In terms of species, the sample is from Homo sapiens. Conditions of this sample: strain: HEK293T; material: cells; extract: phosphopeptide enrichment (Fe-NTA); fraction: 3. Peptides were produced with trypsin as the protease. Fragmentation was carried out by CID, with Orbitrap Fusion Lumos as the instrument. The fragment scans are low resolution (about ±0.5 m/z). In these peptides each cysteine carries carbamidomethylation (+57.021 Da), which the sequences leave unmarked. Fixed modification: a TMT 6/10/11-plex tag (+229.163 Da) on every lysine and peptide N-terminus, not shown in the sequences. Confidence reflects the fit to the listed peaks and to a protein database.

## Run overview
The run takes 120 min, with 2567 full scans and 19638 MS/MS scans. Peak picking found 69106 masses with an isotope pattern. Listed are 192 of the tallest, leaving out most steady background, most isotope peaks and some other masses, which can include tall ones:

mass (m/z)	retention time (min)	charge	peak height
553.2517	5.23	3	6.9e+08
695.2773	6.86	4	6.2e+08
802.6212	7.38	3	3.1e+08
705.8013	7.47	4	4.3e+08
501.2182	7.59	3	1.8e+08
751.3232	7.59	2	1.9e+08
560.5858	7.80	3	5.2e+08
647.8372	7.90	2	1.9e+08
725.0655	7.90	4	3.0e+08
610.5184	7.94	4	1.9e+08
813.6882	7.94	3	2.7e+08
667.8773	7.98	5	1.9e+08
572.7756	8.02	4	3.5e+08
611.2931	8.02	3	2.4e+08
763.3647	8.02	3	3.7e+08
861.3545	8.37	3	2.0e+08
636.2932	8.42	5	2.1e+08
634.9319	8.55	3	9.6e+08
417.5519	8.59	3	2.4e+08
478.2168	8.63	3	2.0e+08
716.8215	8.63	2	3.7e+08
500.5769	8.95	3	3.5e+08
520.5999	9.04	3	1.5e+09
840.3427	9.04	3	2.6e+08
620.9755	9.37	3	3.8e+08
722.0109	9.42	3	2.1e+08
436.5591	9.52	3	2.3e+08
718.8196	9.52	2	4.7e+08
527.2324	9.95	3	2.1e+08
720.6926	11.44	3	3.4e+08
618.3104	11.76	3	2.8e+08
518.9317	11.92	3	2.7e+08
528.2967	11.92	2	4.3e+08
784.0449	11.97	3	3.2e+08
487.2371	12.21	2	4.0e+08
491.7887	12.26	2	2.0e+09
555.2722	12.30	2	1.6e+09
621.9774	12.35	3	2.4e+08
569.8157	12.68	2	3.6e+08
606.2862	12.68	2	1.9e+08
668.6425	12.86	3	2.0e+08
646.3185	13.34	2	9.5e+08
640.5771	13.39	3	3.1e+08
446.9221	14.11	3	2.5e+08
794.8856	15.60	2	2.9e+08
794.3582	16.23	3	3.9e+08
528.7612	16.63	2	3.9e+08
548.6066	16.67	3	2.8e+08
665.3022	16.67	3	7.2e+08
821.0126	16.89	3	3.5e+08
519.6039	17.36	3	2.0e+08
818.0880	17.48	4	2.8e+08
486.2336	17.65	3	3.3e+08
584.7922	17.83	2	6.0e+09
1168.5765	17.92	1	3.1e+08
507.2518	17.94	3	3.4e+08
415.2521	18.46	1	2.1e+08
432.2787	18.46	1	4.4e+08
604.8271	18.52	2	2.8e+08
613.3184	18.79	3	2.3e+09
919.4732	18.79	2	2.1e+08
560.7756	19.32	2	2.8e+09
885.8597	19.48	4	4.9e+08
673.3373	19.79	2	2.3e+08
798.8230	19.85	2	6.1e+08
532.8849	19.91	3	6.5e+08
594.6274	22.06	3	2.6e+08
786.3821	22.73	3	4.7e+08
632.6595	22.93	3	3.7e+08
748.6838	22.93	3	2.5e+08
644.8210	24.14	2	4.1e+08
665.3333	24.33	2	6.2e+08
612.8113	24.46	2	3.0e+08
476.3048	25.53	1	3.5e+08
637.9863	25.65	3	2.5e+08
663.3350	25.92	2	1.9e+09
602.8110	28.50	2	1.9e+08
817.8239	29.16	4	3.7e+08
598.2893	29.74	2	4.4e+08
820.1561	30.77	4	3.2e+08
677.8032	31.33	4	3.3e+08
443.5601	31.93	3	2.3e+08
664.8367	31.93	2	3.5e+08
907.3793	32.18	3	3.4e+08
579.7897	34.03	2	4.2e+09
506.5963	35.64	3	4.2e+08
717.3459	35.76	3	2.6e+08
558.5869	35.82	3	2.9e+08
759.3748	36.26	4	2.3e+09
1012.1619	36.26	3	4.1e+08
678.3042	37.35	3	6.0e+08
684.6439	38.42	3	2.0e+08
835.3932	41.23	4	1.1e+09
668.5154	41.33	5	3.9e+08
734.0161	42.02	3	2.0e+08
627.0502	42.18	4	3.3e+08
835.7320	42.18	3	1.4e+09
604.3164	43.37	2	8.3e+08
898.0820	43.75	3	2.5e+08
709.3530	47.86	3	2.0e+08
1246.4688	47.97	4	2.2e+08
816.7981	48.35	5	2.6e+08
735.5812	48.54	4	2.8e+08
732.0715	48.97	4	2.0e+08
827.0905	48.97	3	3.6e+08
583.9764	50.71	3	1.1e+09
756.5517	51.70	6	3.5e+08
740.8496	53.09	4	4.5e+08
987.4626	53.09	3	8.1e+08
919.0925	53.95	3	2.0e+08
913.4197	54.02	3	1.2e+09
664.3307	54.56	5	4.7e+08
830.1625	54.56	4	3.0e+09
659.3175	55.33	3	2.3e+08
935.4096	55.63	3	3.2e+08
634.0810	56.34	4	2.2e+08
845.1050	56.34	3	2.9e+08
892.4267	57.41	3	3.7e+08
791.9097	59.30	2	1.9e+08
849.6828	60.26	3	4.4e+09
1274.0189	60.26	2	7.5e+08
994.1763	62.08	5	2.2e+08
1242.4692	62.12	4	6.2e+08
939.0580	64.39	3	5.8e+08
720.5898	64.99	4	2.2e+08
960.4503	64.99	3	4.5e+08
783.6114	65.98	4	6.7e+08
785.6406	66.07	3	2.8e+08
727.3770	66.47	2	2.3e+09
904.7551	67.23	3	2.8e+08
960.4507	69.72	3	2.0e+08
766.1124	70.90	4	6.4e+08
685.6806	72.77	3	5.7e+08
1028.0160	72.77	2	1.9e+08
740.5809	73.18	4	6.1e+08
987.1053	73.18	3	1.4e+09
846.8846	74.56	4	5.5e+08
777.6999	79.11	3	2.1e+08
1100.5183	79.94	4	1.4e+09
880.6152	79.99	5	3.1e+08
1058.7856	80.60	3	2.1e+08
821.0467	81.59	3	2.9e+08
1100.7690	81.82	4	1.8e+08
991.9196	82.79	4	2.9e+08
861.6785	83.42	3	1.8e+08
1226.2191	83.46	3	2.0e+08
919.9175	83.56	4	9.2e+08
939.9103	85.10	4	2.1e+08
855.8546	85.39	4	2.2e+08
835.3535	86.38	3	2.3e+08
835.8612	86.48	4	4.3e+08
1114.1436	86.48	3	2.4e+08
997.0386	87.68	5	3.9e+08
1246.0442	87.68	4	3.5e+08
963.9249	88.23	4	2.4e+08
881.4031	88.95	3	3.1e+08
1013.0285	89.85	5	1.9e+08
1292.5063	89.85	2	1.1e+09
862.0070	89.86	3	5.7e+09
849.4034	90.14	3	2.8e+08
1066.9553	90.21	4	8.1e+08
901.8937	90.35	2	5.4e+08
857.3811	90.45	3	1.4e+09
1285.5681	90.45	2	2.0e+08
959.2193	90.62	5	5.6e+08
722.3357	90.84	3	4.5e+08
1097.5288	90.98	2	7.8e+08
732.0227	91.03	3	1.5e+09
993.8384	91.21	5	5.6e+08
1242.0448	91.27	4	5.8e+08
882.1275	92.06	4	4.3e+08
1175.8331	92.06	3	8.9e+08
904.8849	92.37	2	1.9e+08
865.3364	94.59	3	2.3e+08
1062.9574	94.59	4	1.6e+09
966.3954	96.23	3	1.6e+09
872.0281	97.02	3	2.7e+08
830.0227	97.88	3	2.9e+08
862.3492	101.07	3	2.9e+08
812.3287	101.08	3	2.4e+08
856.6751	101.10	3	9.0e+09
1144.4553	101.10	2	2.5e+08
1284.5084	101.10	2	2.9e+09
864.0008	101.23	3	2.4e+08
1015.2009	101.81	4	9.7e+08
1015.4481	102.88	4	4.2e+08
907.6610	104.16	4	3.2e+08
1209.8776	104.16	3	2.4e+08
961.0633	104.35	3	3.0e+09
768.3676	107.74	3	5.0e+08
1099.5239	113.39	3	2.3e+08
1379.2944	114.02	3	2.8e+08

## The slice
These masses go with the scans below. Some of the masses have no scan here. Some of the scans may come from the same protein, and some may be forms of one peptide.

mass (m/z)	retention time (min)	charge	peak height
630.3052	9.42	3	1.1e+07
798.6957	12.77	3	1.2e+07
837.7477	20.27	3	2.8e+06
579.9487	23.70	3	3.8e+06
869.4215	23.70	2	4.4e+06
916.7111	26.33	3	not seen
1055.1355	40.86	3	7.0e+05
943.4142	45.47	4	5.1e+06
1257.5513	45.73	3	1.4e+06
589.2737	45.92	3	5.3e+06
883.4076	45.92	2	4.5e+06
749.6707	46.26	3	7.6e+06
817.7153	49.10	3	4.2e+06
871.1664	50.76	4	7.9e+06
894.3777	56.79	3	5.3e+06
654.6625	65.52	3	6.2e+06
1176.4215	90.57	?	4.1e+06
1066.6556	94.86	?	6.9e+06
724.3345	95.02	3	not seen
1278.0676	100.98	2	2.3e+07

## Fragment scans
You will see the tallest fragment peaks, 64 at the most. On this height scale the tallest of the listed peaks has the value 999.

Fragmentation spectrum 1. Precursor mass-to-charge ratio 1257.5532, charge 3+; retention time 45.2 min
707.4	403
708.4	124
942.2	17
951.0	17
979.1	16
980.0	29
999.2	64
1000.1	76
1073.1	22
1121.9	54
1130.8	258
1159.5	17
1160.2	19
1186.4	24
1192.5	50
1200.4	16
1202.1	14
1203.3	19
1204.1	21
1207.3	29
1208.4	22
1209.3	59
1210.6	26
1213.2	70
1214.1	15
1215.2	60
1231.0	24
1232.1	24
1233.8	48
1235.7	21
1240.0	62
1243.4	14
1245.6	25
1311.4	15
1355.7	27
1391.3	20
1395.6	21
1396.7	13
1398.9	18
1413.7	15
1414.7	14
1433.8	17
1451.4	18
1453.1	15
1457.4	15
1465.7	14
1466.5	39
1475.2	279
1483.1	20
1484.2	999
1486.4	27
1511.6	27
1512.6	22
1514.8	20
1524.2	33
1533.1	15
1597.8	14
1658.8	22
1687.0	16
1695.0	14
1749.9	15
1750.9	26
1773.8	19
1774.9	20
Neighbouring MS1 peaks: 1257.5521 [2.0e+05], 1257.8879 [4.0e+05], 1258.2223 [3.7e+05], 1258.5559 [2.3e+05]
Ions assigned: y6 = 707.4; y14 = 1511.6; y21++ = 1209.3; b19++ = 1130.8; y26-H3PO4++ = 1391.3; y6 isotope = 708.4; y14 isotope = 1512.6
Possible peptides:
* LNSSSSSSSNSSNEREDFDSTSSSSST[Phospho]PPLQPR [0.15]
* LNSSSSSSSNSSNEREDFDS[Phospho]TSSSSSTPPLQPR [0.15]
* LNSSSSSSSNSSNEREDFDSTSSS[Phospho]SSTPPLQPR [0.10]
* LNSSSSSSSNSSNEREDFDST[Phospho]SSSSSTPPLQPR [0.10]
* none of these [0.50]
Too few site-determining ions to place the modification firmly.

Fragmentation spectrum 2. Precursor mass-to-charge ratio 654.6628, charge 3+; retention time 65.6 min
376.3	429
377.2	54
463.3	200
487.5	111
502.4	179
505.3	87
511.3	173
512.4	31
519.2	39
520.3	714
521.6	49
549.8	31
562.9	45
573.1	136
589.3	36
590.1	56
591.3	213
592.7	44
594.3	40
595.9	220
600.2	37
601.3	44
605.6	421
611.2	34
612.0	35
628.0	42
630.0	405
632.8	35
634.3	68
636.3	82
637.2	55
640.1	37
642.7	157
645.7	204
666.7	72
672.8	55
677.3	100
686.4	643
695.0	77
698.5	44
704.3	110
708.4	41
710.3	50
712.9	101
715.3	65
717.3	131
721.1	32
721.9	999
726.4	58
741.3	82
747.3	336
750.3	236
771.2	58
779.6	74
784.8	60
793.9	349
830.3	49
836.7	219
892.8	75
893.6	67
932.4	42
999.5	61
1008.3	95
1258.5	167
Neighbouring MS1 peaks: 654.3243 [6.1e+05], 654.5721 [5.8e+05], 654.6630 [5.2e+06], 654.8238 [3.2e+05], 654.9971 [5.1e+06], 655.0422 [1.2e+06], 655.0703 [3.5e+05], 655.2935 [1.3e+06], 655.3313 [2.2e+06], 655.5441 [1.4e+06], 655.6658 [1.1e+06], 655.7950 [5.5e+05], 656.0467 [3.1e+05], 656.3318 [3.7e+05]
Ions assigned: y4 = 520.3; y5 +A = 591.3; y6 +L = 704.3; y9+++ +HVW = 376.3; y11++ +DM[Oxidation] = 695.0; b6++ = 487.5; b8 +VW = 1258.5; b8++ = 630.0; b9++ +L = 686.4; b10++ +A = 721.9; b9-H2O++ = 677.3; b10-H2O++ = 712.9; y4-H2O or y12+++ = 502.4
Possible peptides:
* TQDDM[Oxidation]HVWLAPFTR [0.60]
* none of these [0.40]

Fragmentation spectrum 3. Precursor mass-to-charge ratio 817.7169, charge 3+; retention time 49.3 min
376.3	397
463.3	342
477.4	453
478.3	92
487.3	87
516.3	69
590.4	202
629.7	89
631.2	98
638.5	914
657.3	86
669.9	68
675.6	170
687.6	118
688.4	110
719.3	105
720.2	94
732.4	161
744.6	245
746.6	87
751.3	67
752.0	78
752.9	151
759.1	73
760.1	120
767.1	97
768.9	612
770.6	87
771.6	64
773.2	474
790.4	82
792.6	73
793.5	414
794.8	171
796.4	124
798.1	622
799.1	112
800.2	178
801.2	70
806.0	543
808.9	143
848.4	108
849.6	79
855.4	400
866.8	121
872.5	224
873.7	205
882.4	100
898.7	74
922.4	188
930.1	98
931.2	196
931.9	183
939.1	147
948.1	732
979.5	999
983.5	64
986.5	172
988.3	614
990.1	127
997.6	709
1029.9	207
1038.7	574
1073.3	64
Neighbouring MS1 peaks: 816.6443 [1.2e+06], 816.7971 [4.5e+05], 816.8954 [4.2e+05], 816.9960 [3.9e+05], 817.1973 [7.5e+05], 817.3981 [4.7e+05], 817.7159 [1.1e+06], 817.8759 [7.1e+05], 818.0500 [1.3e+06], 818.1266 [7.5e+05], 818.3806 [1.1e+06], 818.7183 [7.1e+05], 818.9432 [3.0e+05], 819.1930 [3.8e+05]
Ions assigned: y1 +K = 376.3; y2 +T = 477.4; y3 +L = 590.4; y5 +EE = 848.4; y11++ = 790.4; b3 +NAT = 516.3; b6 +DLQ = 872.5; b7 +N = 986.5; b13++ = 866.8; b15++ +EL = 988.3; b16++ +T = 1038.7; b12-H2O++ = 793.5; b14-H3PO4++ = 882.4; b14-H2O++ = 922.4; b15-H3PO4++ = 939.1; y2 isotope = 478.3
Possible peptides:
* NATDLQNSSM[Oxidation]S[Phospho]EEELTK [0.55]
* NATDLQNSS[Phospho]M[Oxidation]SEEELTK [0.20]
* NATDLQNS[Phospho]SM[Oxidation]SEEELTK [0.10]
Too few site-determining ions to place the modification firmly.

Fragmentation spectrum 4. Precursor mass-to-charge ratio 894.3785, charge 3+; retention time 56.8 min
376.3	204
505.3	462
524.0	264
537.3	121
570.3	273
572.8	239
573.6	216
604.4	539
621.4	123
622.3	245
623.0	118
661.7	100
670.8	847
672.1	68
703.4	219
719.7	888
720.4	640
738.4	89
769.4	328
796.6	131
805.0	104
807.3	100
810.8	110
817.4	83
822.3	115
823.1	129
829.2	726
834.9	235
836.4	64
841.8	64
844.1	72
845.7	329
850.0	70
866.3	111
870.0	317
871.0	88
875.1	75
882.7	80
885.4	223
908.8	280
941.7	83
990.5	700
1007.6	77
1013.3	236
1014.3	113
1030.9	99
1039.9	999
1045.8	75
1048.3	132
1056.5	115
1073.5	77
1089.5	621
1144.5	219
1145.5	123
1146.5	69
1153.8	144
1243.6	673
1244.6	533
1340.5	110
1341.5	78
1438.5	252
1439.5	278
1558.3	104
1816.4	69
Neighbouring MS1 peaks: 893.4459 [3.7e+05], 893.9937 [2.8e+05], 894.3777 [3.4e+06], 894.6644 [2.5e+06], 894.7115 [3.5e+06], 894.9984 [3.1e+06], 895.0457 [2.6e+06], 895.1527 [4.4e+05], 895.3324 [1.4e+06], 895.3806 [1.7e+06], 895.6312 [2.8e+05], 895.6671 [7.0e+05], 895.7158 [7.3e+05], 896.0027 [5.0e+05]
Ions assigned: no ion series assigned
Possible peptides: unknown

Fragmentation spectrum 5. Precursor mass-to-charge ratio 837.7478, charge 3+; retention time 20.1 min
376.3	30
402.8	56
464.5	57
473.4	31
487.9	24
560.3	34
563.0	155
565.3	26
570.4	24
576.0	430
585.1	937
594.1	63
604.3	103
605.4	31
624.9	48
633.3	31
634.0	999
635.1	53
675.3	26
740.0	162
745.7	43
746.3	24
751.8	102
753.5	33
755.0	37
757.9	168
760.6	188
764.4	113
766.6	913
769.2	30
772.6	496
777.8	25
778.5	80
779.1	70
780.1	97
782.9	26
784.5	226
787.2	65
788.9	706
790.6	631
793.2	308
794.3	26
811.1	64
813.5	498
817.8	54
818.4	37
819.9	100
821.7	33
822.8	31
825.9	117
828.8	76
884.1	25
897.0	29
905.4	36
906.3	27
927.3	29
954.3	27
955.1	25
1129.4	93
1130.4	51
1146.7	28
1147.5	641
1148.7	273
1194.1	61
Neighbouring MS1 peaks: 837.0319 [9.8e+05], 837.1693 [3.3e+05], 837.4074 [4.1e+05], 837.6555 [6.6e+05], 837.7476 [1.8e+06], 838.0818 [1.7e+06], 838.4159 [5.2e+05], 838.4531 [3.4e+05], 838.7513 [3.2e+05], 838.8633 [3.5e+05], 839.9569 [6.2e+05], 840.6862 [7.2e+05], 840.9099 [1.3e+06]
Ions assigned: y1 +K = 376.3; y7++ = 634.0; y10++ +STT[Phospho] = 818.4; b4 = 604.3; y5-H3PO4++ = 487.9; y11-H3PO4++ = 819.9; b10-H3PO4 = 1147.5; b4 isotope = 605.4
Possible peptides:
* SATDGNTSTT[Phospho]PPTS[Phospho]AKK [0.35]
* SATDGNTS[Phospho]TTPPTS[Phospho]AKK [0.20]
* SATDGNTSTT[Phospho]PPT[Phospho]SAKK [0.15]
* SATDGNTS[Phospho]TTPPT[Phospho]SAKK [0.10]
* none of these [0.20]
Too few site-determining ions to place the modification firmly.

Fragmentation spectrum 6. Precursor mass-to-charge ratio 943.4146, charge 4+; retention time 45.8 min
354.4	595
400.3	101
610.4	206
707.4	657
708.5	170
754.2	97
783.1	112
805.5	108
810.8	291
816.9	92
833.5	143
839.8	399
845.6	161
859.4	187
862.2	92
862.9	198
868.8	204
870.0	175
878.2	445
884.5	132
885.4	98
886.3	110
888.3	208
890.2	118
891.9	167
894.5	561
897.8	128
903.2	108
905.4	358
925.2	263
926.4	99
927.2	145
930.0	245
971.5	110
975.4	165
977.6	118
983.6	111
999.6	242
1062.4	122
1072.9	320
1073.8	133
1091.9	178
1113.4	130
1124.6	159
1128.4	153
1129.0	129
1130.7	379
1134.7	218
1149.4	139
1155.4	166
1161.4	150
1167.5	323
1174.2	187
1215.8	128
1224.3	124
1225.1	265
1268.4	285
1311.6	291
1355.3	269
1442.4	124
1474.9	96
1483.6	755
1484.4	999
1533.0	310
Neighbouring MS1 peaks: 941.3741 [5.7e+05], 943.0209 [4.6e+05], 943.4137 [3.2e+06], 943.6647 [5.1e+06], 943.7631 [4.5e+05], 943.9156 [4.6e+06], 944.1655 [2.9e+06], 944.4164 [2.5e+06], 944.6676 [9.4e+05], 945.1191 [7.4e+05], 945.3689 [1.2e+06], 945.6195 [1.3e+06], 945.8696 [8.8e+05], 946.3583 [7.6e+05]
Ions assigned: y3 +QPR = 400.3; y5 +PL = 610.4; y6 +P = 707.4; y6++ = 354.4; y7 +T[Phospho] = 888.3; y8 +S = 975.4; y9 +S = 1062.4; y10 +S = 1149.4; b6 = 805.5; b17++ = 999.6; b18++ +F = 1072.9; b19++ +D = 1130.7; b20++ +S = 1174.2; b22++ +TS = 1268.4; b23++ +S = 1311.6; b24++ +S = 1355.3; b26++ +SS = 1442.4; b27++ +T[Phospho] = 1533.0; y27++ or b27-H3PO4++ = 1483.6; y6 isotope = 708.5
Possible peptides:
* LNSSSSSSSNSSNEREDFDSTSSSSST[Phospho]PPLQPR [0.70]
* LNSSSSSSSNSSNEREDFDSTSSSSS[Phospho]TPPLQPR [0.10]
* LNSSSSSSSNSSNEREDFDSTSSSS[Phospho]STPPLQPR [0.05]
* none of these [0.15]
Too few site-determining ions to place the modification firmly.

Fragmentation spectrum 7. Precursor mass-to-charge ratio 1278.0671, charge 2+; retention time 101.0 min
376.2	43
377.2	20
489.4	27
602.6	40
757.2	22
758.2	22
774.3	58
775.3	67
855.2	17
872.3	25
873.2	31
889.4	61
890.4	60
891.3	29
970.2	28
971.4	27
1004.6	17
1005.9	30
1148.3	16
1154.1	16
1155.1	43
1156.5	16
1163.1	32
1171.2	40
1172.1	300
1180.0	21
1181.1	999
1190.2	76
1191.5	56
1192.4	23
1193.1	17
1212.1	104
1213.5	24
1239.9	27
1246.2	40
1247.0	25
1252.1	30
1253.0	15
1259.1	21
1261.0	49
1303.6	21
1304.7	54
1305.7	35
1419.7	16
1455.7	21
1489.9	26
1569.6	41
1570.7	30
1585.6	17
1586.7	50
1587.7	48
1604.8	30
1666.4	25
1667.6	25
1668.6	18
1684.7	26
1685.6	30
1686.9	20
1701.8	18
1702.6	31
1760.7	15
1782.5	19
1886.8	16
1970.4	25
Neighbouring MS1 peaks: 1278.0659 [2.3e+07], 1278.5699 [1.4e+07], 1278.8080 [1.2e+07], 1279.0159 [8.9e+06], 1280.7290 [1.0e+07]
Ions assigned: y1 +K = 376.2; y2 +I = 489.4; y5 +TAL = 774.3; y6 +D = 889.4; y7 +D = 1004.6; y9 +IW = 1303.6; b6 = 855.2; b7 +D = 970.2; b9 +S[Phospho]D = 1252.1; b12 +IWD = 1666.4; b6-H3PO4 = 757.2; b7-H3PO4 = 872.3; b9-H3PO4 = 1154.1; b9 isotope = 1253.0; b12 isotope = 1667.6
Possible peptides:
* GTGQS[Phospho]DDS[Phospho]DIWDDTALIK [0.65]
* GT[Phospho]GQSDDS[Phospho]DIWDDTALIK [0.25]
Too few site-determining ions to place the modification firmly.

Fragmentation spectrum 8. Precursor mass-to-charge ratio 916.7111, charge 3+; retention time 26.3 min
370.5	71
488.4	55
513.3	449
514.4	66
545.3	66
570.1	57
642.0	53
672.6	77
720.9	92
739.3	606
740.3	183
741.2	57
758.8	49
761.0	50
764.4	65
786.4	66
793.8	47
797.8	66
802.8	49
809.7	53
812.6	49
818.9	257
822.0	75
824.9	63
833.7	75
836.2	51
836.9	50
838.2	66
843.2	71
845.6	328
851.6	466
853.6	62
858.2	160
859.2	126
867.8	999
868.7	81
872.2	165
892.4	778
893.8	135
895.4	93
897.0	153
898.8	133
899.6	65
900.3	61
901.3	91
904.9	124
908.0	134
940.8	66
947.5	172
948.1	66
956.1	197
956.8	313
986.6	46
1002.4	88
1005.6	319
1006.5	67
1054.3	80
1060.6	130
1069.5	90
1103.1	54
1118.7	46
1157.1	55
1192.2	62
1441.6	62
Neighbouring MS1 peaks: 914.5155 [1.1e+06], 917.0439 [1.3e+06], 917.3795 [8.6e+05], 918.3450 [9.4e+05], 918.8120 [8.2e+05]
Ions assigned: y5 = 513.3; y16++ = 824.9; y18++ +PS[Phospho] = 956.8; b2 +EE = 488.4; b3 +G = 545.3; b6 +PPP = 836.2; b12++ = 720.9; b13++ +S = 764.4; b16++ +S[Phospho]DA = 940.8; y18-H3PO4++ = 908.0; b8-H3PO4 = 1002.4; b19-H3PO4++ = 1069.5; y7 or b5 = 739.3; y19++ or b17++ = 1005.6; y5 isotope = 514.4
Possible peptides:
* EEGPPPPS[Phospho]PDGASS[Phospho]DAEPEPPSGR [0.70]
* EEGPPPPS[Phospho]PDGAS[Phospho]SDAEPEPPSGR [0.15]
* none of these [0.15]
Too few site-determining ions to place the modification firmly.

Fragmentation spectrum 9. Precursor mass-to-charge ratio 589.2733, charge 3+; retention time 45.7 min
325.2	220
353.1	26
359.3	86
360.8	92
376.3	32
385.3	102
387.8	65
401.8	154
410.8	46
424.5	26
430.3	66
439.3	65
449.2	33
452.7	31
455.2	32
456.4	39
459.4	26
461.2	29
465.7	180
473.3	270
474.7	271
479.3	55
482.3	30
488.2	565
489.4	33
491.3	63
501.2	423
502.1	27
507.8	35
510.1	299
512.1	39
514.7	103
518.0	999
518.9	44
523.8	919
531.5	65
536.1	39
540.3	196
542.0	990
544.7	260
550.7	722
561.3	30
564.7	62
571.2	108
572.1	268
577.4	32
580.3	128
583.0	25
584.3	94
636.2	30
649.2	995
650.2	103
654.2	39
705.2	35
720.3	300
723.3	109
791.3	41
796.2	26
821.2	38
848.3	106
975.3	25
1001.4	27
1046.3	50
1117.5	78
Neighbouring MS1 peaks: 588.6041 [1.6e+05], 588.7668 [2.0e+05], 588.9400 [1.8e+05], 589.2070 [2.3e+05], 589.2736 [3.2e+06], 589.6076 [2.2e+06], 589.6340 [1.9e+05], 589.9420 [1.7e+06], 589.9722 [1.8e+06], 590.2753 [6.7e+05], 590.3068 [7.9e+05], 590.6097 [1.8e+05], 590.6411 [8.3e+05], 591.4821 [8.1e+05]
Ions assigned: y3 +PLR = 385.3; y5 +PS[Phospho] = 649.2; y5++ = 325.2; y6 +A = 720.3; y6++ = 360.8; y7 +A = 791.3; y8 +G = 848.3; y9++ +P = 473.3; b1 +E = 359.3; b2 +P = 456.4; b4 +PT = 654.2; b5 +S[Phospho] = 821.2; b7 +PG = 975.3; b7++ = 488.2; b8 +A = 1046.3; b8++ = 523.8; b9 +A = 1117.5; y10-H3PO4++ = 507.8; b5-H3PO4 = 723.3; b8-H3PO4++ = 474.7; b8-H2O++ = 514.7; b9-H3PO4++ = 510.1; y5 isotope = 650.2
Possible peptides:
* EPPTS[Phospho]PGAAPS[Phospho]PLR [0.95]

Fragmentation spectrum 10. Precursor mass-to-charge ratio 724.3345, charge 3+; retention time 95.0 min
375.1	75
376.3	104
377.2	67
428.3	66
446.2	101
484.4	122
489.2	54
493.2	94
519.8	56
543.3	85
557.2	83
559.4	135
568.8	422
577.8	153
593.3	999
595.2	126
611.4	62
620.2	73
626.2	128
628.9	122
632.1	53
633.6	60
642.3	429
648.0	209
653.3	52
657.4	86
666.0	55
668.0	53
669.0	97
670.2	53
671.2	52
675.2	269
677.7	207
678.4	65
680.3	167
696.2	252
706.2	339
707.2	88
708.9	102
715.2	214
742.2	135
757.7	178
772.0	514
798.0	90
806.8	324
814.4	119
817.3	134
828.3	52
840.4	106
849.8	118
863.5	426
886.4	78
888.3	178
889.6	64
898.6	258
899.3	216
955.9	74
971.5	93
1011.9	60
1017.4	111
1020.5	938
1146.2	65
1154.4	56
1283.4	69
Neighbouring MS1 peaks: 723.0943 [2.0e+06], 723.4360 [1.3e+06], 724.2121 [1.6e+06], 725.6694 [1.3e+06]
Ions assigned: y3 +NEI = 375.1; y4 +A = 446.2; y5 +L = 559.4; y7 +EE = 817.3; y8 +A = 888.3; y9 +E = 1017.4; b3 +ITV = 543.3; b4 +N = 657.4; b9 = 1154.4; b9++ = 577.8; b10 +E = 1283.4; b10++ = 642.3; b11++ +A = 677.7; b12++ +E = 742.2; b13++ +E = 806.8; b14++ +L = 863.5; b15++ +A = 899.3; b16++ +N = 955.9; b17++ +E = 1020.5; y6-H2O = 670.2; b9-H2O++ = 568.8; b10-H3PO4++ = 593.3; b11-H3PO4++ = 628.9; b11-H2O++ = 669.0; b13-H3PO4++ = 757.7; b13-H2O++ = 798.0; b14-H3PO4++ = 814.4; b15-H3PO4++ = 849.8; b17-H3PO4++ = 971.5
Possible peptides:
* ITVNGDS[Phospho]SAEAEELANEI [0.45]
* ITVNGDSS[Phospho]AEAEELANEI [0.25]
* IT[Phospho]VNGDSSAEAEELANEI [0.20]
Too few site-determining ions to place the modification firmly.

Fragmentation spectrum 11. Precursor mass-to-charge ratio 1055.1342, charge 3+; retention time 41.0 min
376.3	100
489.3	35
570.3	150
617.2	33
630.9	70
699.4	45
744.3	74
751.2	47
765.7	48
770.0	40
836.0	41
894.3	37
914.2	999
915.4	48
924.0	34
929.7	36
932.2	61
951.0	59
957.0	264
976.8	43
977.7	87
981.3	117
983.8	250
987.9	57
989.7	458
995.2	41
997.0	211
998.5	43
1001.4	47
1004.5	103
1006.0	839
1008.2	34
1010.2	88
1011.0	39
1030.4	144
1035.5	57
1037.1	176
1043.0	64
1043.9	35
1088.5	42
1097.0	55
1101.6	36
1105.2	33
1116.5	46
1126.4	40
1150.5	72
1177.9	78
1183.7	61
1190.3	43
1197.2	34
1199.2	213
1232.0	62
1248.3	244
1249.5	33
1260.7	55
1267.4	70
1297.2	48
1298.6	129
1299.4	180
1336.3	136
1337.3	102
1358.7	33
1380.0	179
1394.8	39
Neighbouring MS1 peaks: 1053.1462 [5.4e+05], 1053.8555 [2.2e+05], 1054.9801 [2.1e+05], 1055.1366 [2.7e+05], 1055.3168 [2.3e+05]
Ions assigned: no ion series assigned
Possible peptides: unknown

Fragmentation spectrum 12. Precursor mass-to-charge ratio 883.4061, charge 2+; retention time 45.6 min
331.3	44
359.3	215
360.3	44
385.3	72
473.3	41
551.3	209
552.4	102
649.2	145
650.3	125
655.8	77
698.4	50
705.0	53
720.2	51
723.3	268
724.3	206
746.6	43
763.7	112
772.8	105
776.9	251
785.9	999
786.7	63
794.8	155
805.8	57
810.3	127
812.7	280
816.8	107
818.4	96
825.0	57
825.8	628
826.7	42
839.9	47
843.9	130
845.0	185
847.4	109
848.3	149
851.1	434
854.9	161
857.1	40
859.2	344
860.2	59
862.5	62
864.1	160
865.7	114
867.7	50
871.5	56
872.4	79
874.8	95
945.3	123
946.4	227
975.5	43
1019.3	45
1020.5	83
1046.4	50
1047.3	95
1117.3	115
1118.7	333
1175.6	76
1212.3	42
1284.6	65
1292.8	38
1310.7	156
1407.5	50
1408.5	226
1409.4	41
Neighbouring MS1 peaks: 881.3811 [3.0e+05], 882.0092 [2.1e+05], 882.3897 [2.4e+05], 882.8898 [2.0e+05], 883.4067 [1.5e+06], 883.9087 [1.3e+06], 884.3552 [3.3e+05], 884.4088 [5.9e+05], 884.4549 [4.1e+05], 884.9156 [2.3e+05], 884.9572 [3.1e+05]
The same neutral mass as scan 9, at another charge and at about the same time. Shared peaks include that scan's b7, b8, b9, y3, y5, y6, y8 and y9++.
Ions assigned: y3 +PLR = 385.3; y5 +PS[Phospho] = 649.2; y6 +A = 720.2; y8 +GA = 848.3; y9 +P = 945.3; y9++ = 473.3; y12 +PTS[Phospho] = 1310.7; y13 +P = 1407.5; b1 +E = 359.3; b7 = 975.5; b8 +A = 1046.4; b9 +A = 1117.3; y5-H3PO4 = 551.3; y9-H3PO4 = 847.4; y12-H3PO4 = 1212.3; b5-H3PO4 = 723.3; b9-H3PO4 = 1019.3; a1 = 331.3; b1 isotope = 360.3; y5-H3PO4 isotope = 552.4
Possible peptides:
* EPPTS[Phospho]PGAAPS[Phospho]PLR [0.85]
* EPPT[Phospho]SPGAAPS[Phospho]PLR [0.10]
Too few site-determining ions to place the modification firmly.

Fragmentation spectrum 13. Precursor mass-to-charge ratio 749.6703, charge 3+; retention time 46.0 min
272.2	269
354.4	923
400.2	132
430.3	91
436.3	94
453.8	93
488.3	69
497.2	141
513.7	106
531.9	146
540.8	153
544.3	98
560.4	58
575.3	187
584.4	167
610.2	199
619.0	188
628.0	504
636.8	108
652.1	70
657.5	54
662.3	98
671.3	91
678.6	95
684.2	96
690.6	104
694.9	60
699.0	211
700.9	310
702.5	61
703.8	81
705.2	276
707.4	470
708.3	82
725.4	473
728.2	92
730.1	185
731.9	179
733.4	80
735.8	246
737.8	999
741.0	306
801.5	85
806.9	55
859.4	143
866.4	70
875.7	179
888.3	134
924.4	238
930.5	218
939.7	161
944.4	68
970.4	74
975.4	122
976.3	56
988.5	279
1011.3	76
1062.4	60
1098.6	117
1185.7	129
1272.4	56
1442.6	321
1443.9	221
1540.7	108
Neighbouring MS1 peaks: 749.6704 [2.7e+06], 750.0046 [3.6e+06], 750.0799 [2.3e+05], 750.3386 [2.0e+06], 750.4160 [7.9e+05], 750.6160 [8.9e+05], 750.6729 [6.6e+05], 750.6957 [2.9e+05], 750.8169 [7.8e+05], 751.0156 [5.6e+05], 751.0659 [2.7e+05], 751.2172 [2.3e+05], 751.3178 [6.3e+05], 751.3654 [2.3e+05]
Ions assigned: y2 +PR = 272.2; y3 +Q = 400.2; y5 +PL = 610.2; y6 +P = 707.4; y6++ = 354.4; y7 +T[Phospho] = 888.3; y8 +S = 975.4; y8++ = 488.3; y9 +S = 1062.4; y9++ = 531.9; y10++ +S = 575.3; y11++ +S = 619.0; y12++ +S = 662.3; b7 = 1011.3; b8 +S = 1098.6; b10 +SS = 1272.4; b10++ = 636.8; b12 +ST[Phospho] = 1540.7; b16++ = 988.5; y13-H2O++ = 703.8; b9-H2O++ = 584.4; b10-H2O++ = 628.0; b11-H2O++ = 671.3; b12-H3PO4 = 1442.6; b15-H3PO4++ = 875.7; b16-H3PO4++ = 939.7; b6 or b15++ = 924.4; y6 isotope = 708.3; y8 isotope = 976.3
Possible peptides:
* EDFDSTSSSSST[Phospho]PPLQPR [0.60]
* EDFDSTSSSSS[Phospho]TPPLQPR [0.35]
Too few site-determining ions to place the modification firmly.

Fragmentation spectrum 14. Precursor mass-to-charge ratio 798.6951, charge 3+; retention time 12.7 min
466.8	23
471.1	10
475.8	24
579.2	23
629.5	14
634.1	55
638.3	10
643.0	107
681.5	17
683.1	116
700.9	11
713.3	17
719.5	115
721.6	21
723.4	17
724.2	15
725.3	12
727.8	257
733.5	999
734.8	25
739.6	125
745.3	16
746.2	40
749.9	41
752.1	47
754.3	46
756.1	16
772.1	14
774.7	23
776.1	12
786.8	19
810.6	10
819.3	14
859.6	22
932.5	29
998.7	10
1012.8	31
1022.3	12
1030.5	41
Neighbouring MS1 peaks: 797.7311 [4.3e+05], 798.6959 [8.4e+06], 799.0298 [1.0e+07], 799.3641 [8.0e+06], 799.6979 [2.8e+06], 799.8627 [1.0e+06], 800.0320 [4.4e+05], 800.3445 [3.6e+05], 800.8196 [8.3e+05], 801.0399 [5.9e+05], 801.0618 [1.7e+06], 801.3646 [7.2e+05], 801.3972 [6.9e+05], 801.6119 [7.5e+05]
Ions assigned: y5 = 579.2; y6 +S[Phospho] = 746.2; y8 +QR = 1030.5; b11++ = 683.1; y8-H3PO4 = 932.5; y8-H3PO4++ = 466.8; b11-H3PO4++ = 634.1; b14-H3PO4++ = 859.6
Possible peptides:
* ASSSGPRS[Phospho]PLDQRS[Phospho]PYGSR [0.35]
* AS[Phospho]SSGPRSPLDQRS[Phospho]PYGSR [0.15]
* ASS[Phospho]SGPRSPLDQRS[Phospho]PYGSR [0.15]
* ASSS[Phospho]GPRSPLDQRS[Phospho]PYGSR [0.10]
* none of these [0.25]
Too few site-determining ions to place the modification firmly.

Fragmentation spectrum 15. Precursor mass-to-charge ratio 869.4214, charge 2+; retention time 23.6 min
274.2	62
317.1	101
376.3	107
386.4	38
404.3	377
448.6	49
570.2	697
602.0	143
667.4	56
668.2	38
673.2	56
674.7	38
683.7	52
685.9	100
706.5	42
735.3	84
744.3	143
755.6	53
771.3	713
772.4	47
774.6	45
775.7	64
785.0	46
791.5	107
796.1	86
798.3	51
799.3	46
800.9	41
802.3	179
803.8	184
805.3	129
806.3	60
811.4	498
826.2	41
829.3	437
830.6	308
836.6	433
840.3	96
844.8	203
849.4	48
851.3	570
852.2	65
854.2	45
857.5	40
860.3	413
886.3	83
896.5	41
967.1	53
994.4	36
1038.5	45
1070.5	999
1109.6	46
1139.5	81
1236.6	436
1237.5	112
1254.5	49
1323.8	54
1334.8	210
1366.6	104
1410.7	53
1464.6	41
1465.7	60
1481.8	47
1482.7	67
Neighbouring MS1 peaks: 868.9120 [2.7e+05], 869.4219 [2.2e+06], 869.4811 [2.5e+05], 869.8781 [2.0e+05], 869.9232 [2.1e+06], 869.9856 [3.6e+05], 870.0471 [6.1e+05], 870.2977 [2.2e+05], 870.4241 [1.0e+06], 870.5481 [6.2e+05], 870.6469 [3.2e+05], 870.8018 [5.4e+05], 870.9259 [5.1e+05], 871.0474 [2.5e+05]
Ions assigned: y2 +VR = 274.2; y6 = 673.2; y7 +A = 744.3; y9 +AA = 886.3; y11 +PS = 1070.5; y12 +S[Phospho] = 1237.5; b1 +S = 317.1; b2 +S = 404.3; b8 = 994.4; b13 = 1464.6; y8-NH3 = 798.3; y12-H3PO4 = 1139.5; y13-H3PO4 = 1236.6; b5-H3PO4 = 667.4; b8-H3PO4 = 896.5; b10-H3PO4 = 1038.5; b11-H3PO4 = 1109.6; b13-H3PO4 = 1366.6; b14-H3PO4 = 1465.7; a2 = 376.3; b4-H3PO4 or y12-H3PO4++ = 570.2; prec-H2O++ = 860.3
Possible peptides:
* SSPS[Phospho]PSAAAAAQEVR [0.90]
* SS[Phospho]PSPSAAAAAQEVR [0.05]
Too few site-determining ions to place the modification firmly.

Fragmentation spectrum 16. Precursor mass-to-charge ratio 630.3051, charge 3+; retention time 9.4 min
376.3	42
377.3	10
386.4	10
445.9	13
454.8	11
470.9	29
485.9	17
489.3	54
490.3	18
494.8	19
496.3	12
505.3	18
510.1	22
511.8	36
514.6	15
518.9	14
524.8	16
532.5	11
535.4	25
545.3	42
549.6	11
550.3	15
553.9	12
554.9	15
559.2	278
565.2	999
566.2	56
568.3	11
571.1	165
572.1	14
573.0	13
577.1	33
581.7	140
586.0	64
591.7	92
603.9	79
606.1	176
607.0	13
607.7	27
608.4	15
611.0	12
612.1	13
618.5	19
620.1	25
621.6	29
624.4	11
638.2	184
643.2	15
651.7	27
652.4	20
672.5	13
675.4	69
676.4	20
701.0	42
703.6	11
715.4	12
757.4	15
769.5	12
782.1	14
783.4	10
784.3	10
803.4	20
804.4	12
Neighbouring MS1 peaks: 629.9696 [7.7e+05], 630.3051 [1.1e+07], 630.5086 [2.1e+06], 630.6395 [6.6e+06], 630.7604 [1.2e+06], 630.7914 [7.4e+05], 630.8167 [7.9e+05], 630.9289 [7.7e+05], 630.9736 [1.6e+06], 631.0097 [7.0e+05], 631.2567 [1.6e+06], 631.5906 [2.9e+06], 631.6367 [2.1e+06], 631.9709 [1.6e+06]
Ions assigned: y1 +K = 376.3; y2 +I = 489.3; y4 +AD = 675.4; y6++ +HQ = 470.9; b8++ = 607.7; b10++ +AD = 701.0; y10-H3PO4++ = 620.1; b3-H2O = 606.1; b8-H3PO4++ = 559.2; b10-H3PO4++ = 651.7; y1 isotope = 377.3; y2 isotope = 490.3; b3-H2O isotope = 607.0; y4 isotope = 676.4
Possible peptides:
* RS[Phospho]ASAS[Phospho]HQADIK [0.50]
* RSAS[Phospho]AS[Phospho]HQADIK [0.35]
* RS[Phospho]AS[Phospho]ASHQADIK [0.15]
Too few site-determining ions to place the modification firmly.

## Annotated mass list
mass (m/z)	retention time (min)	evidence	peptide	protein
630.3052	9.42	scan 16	RS[Phospho]ASAS[Phospho]HQADIK (site uncertain)	LBR
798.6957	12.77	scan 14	ASSSGPRS[Phospho]PLDQRS[Phospho]PYGSR (only a guess)	CHD1, if the peptide is right
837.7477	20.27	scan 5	SATDGNTSTT[Phospho]PPTS[Phospho]AKK (only a guess)	CUL4B, if the peptide is right
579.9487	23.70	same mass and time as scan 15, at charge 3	SSPS[Phospho]PSAAAAAQEVR (site uncertain)	CUL4B
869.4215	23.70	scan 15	SSPS[Phospho]PSAAAAAQEVR (site uncertain)	CUL4B
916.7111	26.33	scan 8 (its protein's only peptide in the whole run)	EEGPPPPS[Phospho]PDGASS[Phospho]DAEPEPPSGR (site uncertain)	SMC4 (rests on one peptide)
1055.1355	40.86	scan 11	unassigned	-
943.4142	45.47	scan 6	LNSSSSSSSNSSNEREDFDSTSSSSST[Phospho]PPLQPR (site uncertain)	CUL4B
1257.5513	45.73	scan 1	LNSSSSSSSNSSNEREDFDSTSSSSST[Phospho]PPLQPR (only a guess)	CUL4B, if the peptide is right
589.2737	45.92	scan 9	EPPTS[Phospho]PGAAPS[Phospho]PLR	TBX2
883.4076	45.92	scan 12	EPPTS[Phospho]PGAAPS[Phospho]PLR (site uncertain)	TBX2
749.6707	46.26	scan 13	EDFDSTSSSSST[Phospho]PPLQPR (site uncertain)	CUL4B
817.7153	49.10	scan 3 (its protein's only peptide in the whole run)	NATDLQNSSM[Oxidation]S[Phospho]EEELTK (site uncertain)	PEX19 (rests on one peptide)
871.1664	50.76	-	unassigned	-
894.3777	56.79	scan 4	unassigned	-
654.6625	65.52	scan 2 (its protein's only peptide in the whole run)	TQDDM[Oxidation]HVWLAPFTR (uncertain)	KATNIP, if the peptide is right (rests on one peptide)
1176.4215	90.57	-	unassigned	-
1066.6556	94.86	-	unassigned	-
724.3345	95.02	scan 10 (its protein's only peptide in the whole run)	ITVNGDS[Phospho]SAEAEELANEI (site uncertain)	NAA15 (rests on one peptide)
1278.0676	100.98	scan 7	GTGQS[Phospho]DDS[Phospho]DIWDDTALIK (site uncertain)	SMN1

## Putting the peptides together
- Scans 6, 13 and 15: 3 peptides of Cullin-4B (CUL4B, Q13620). These scans cover residues 25-39 and 59-91 of its 913 residues. Scans 1 and 5 may belong here too.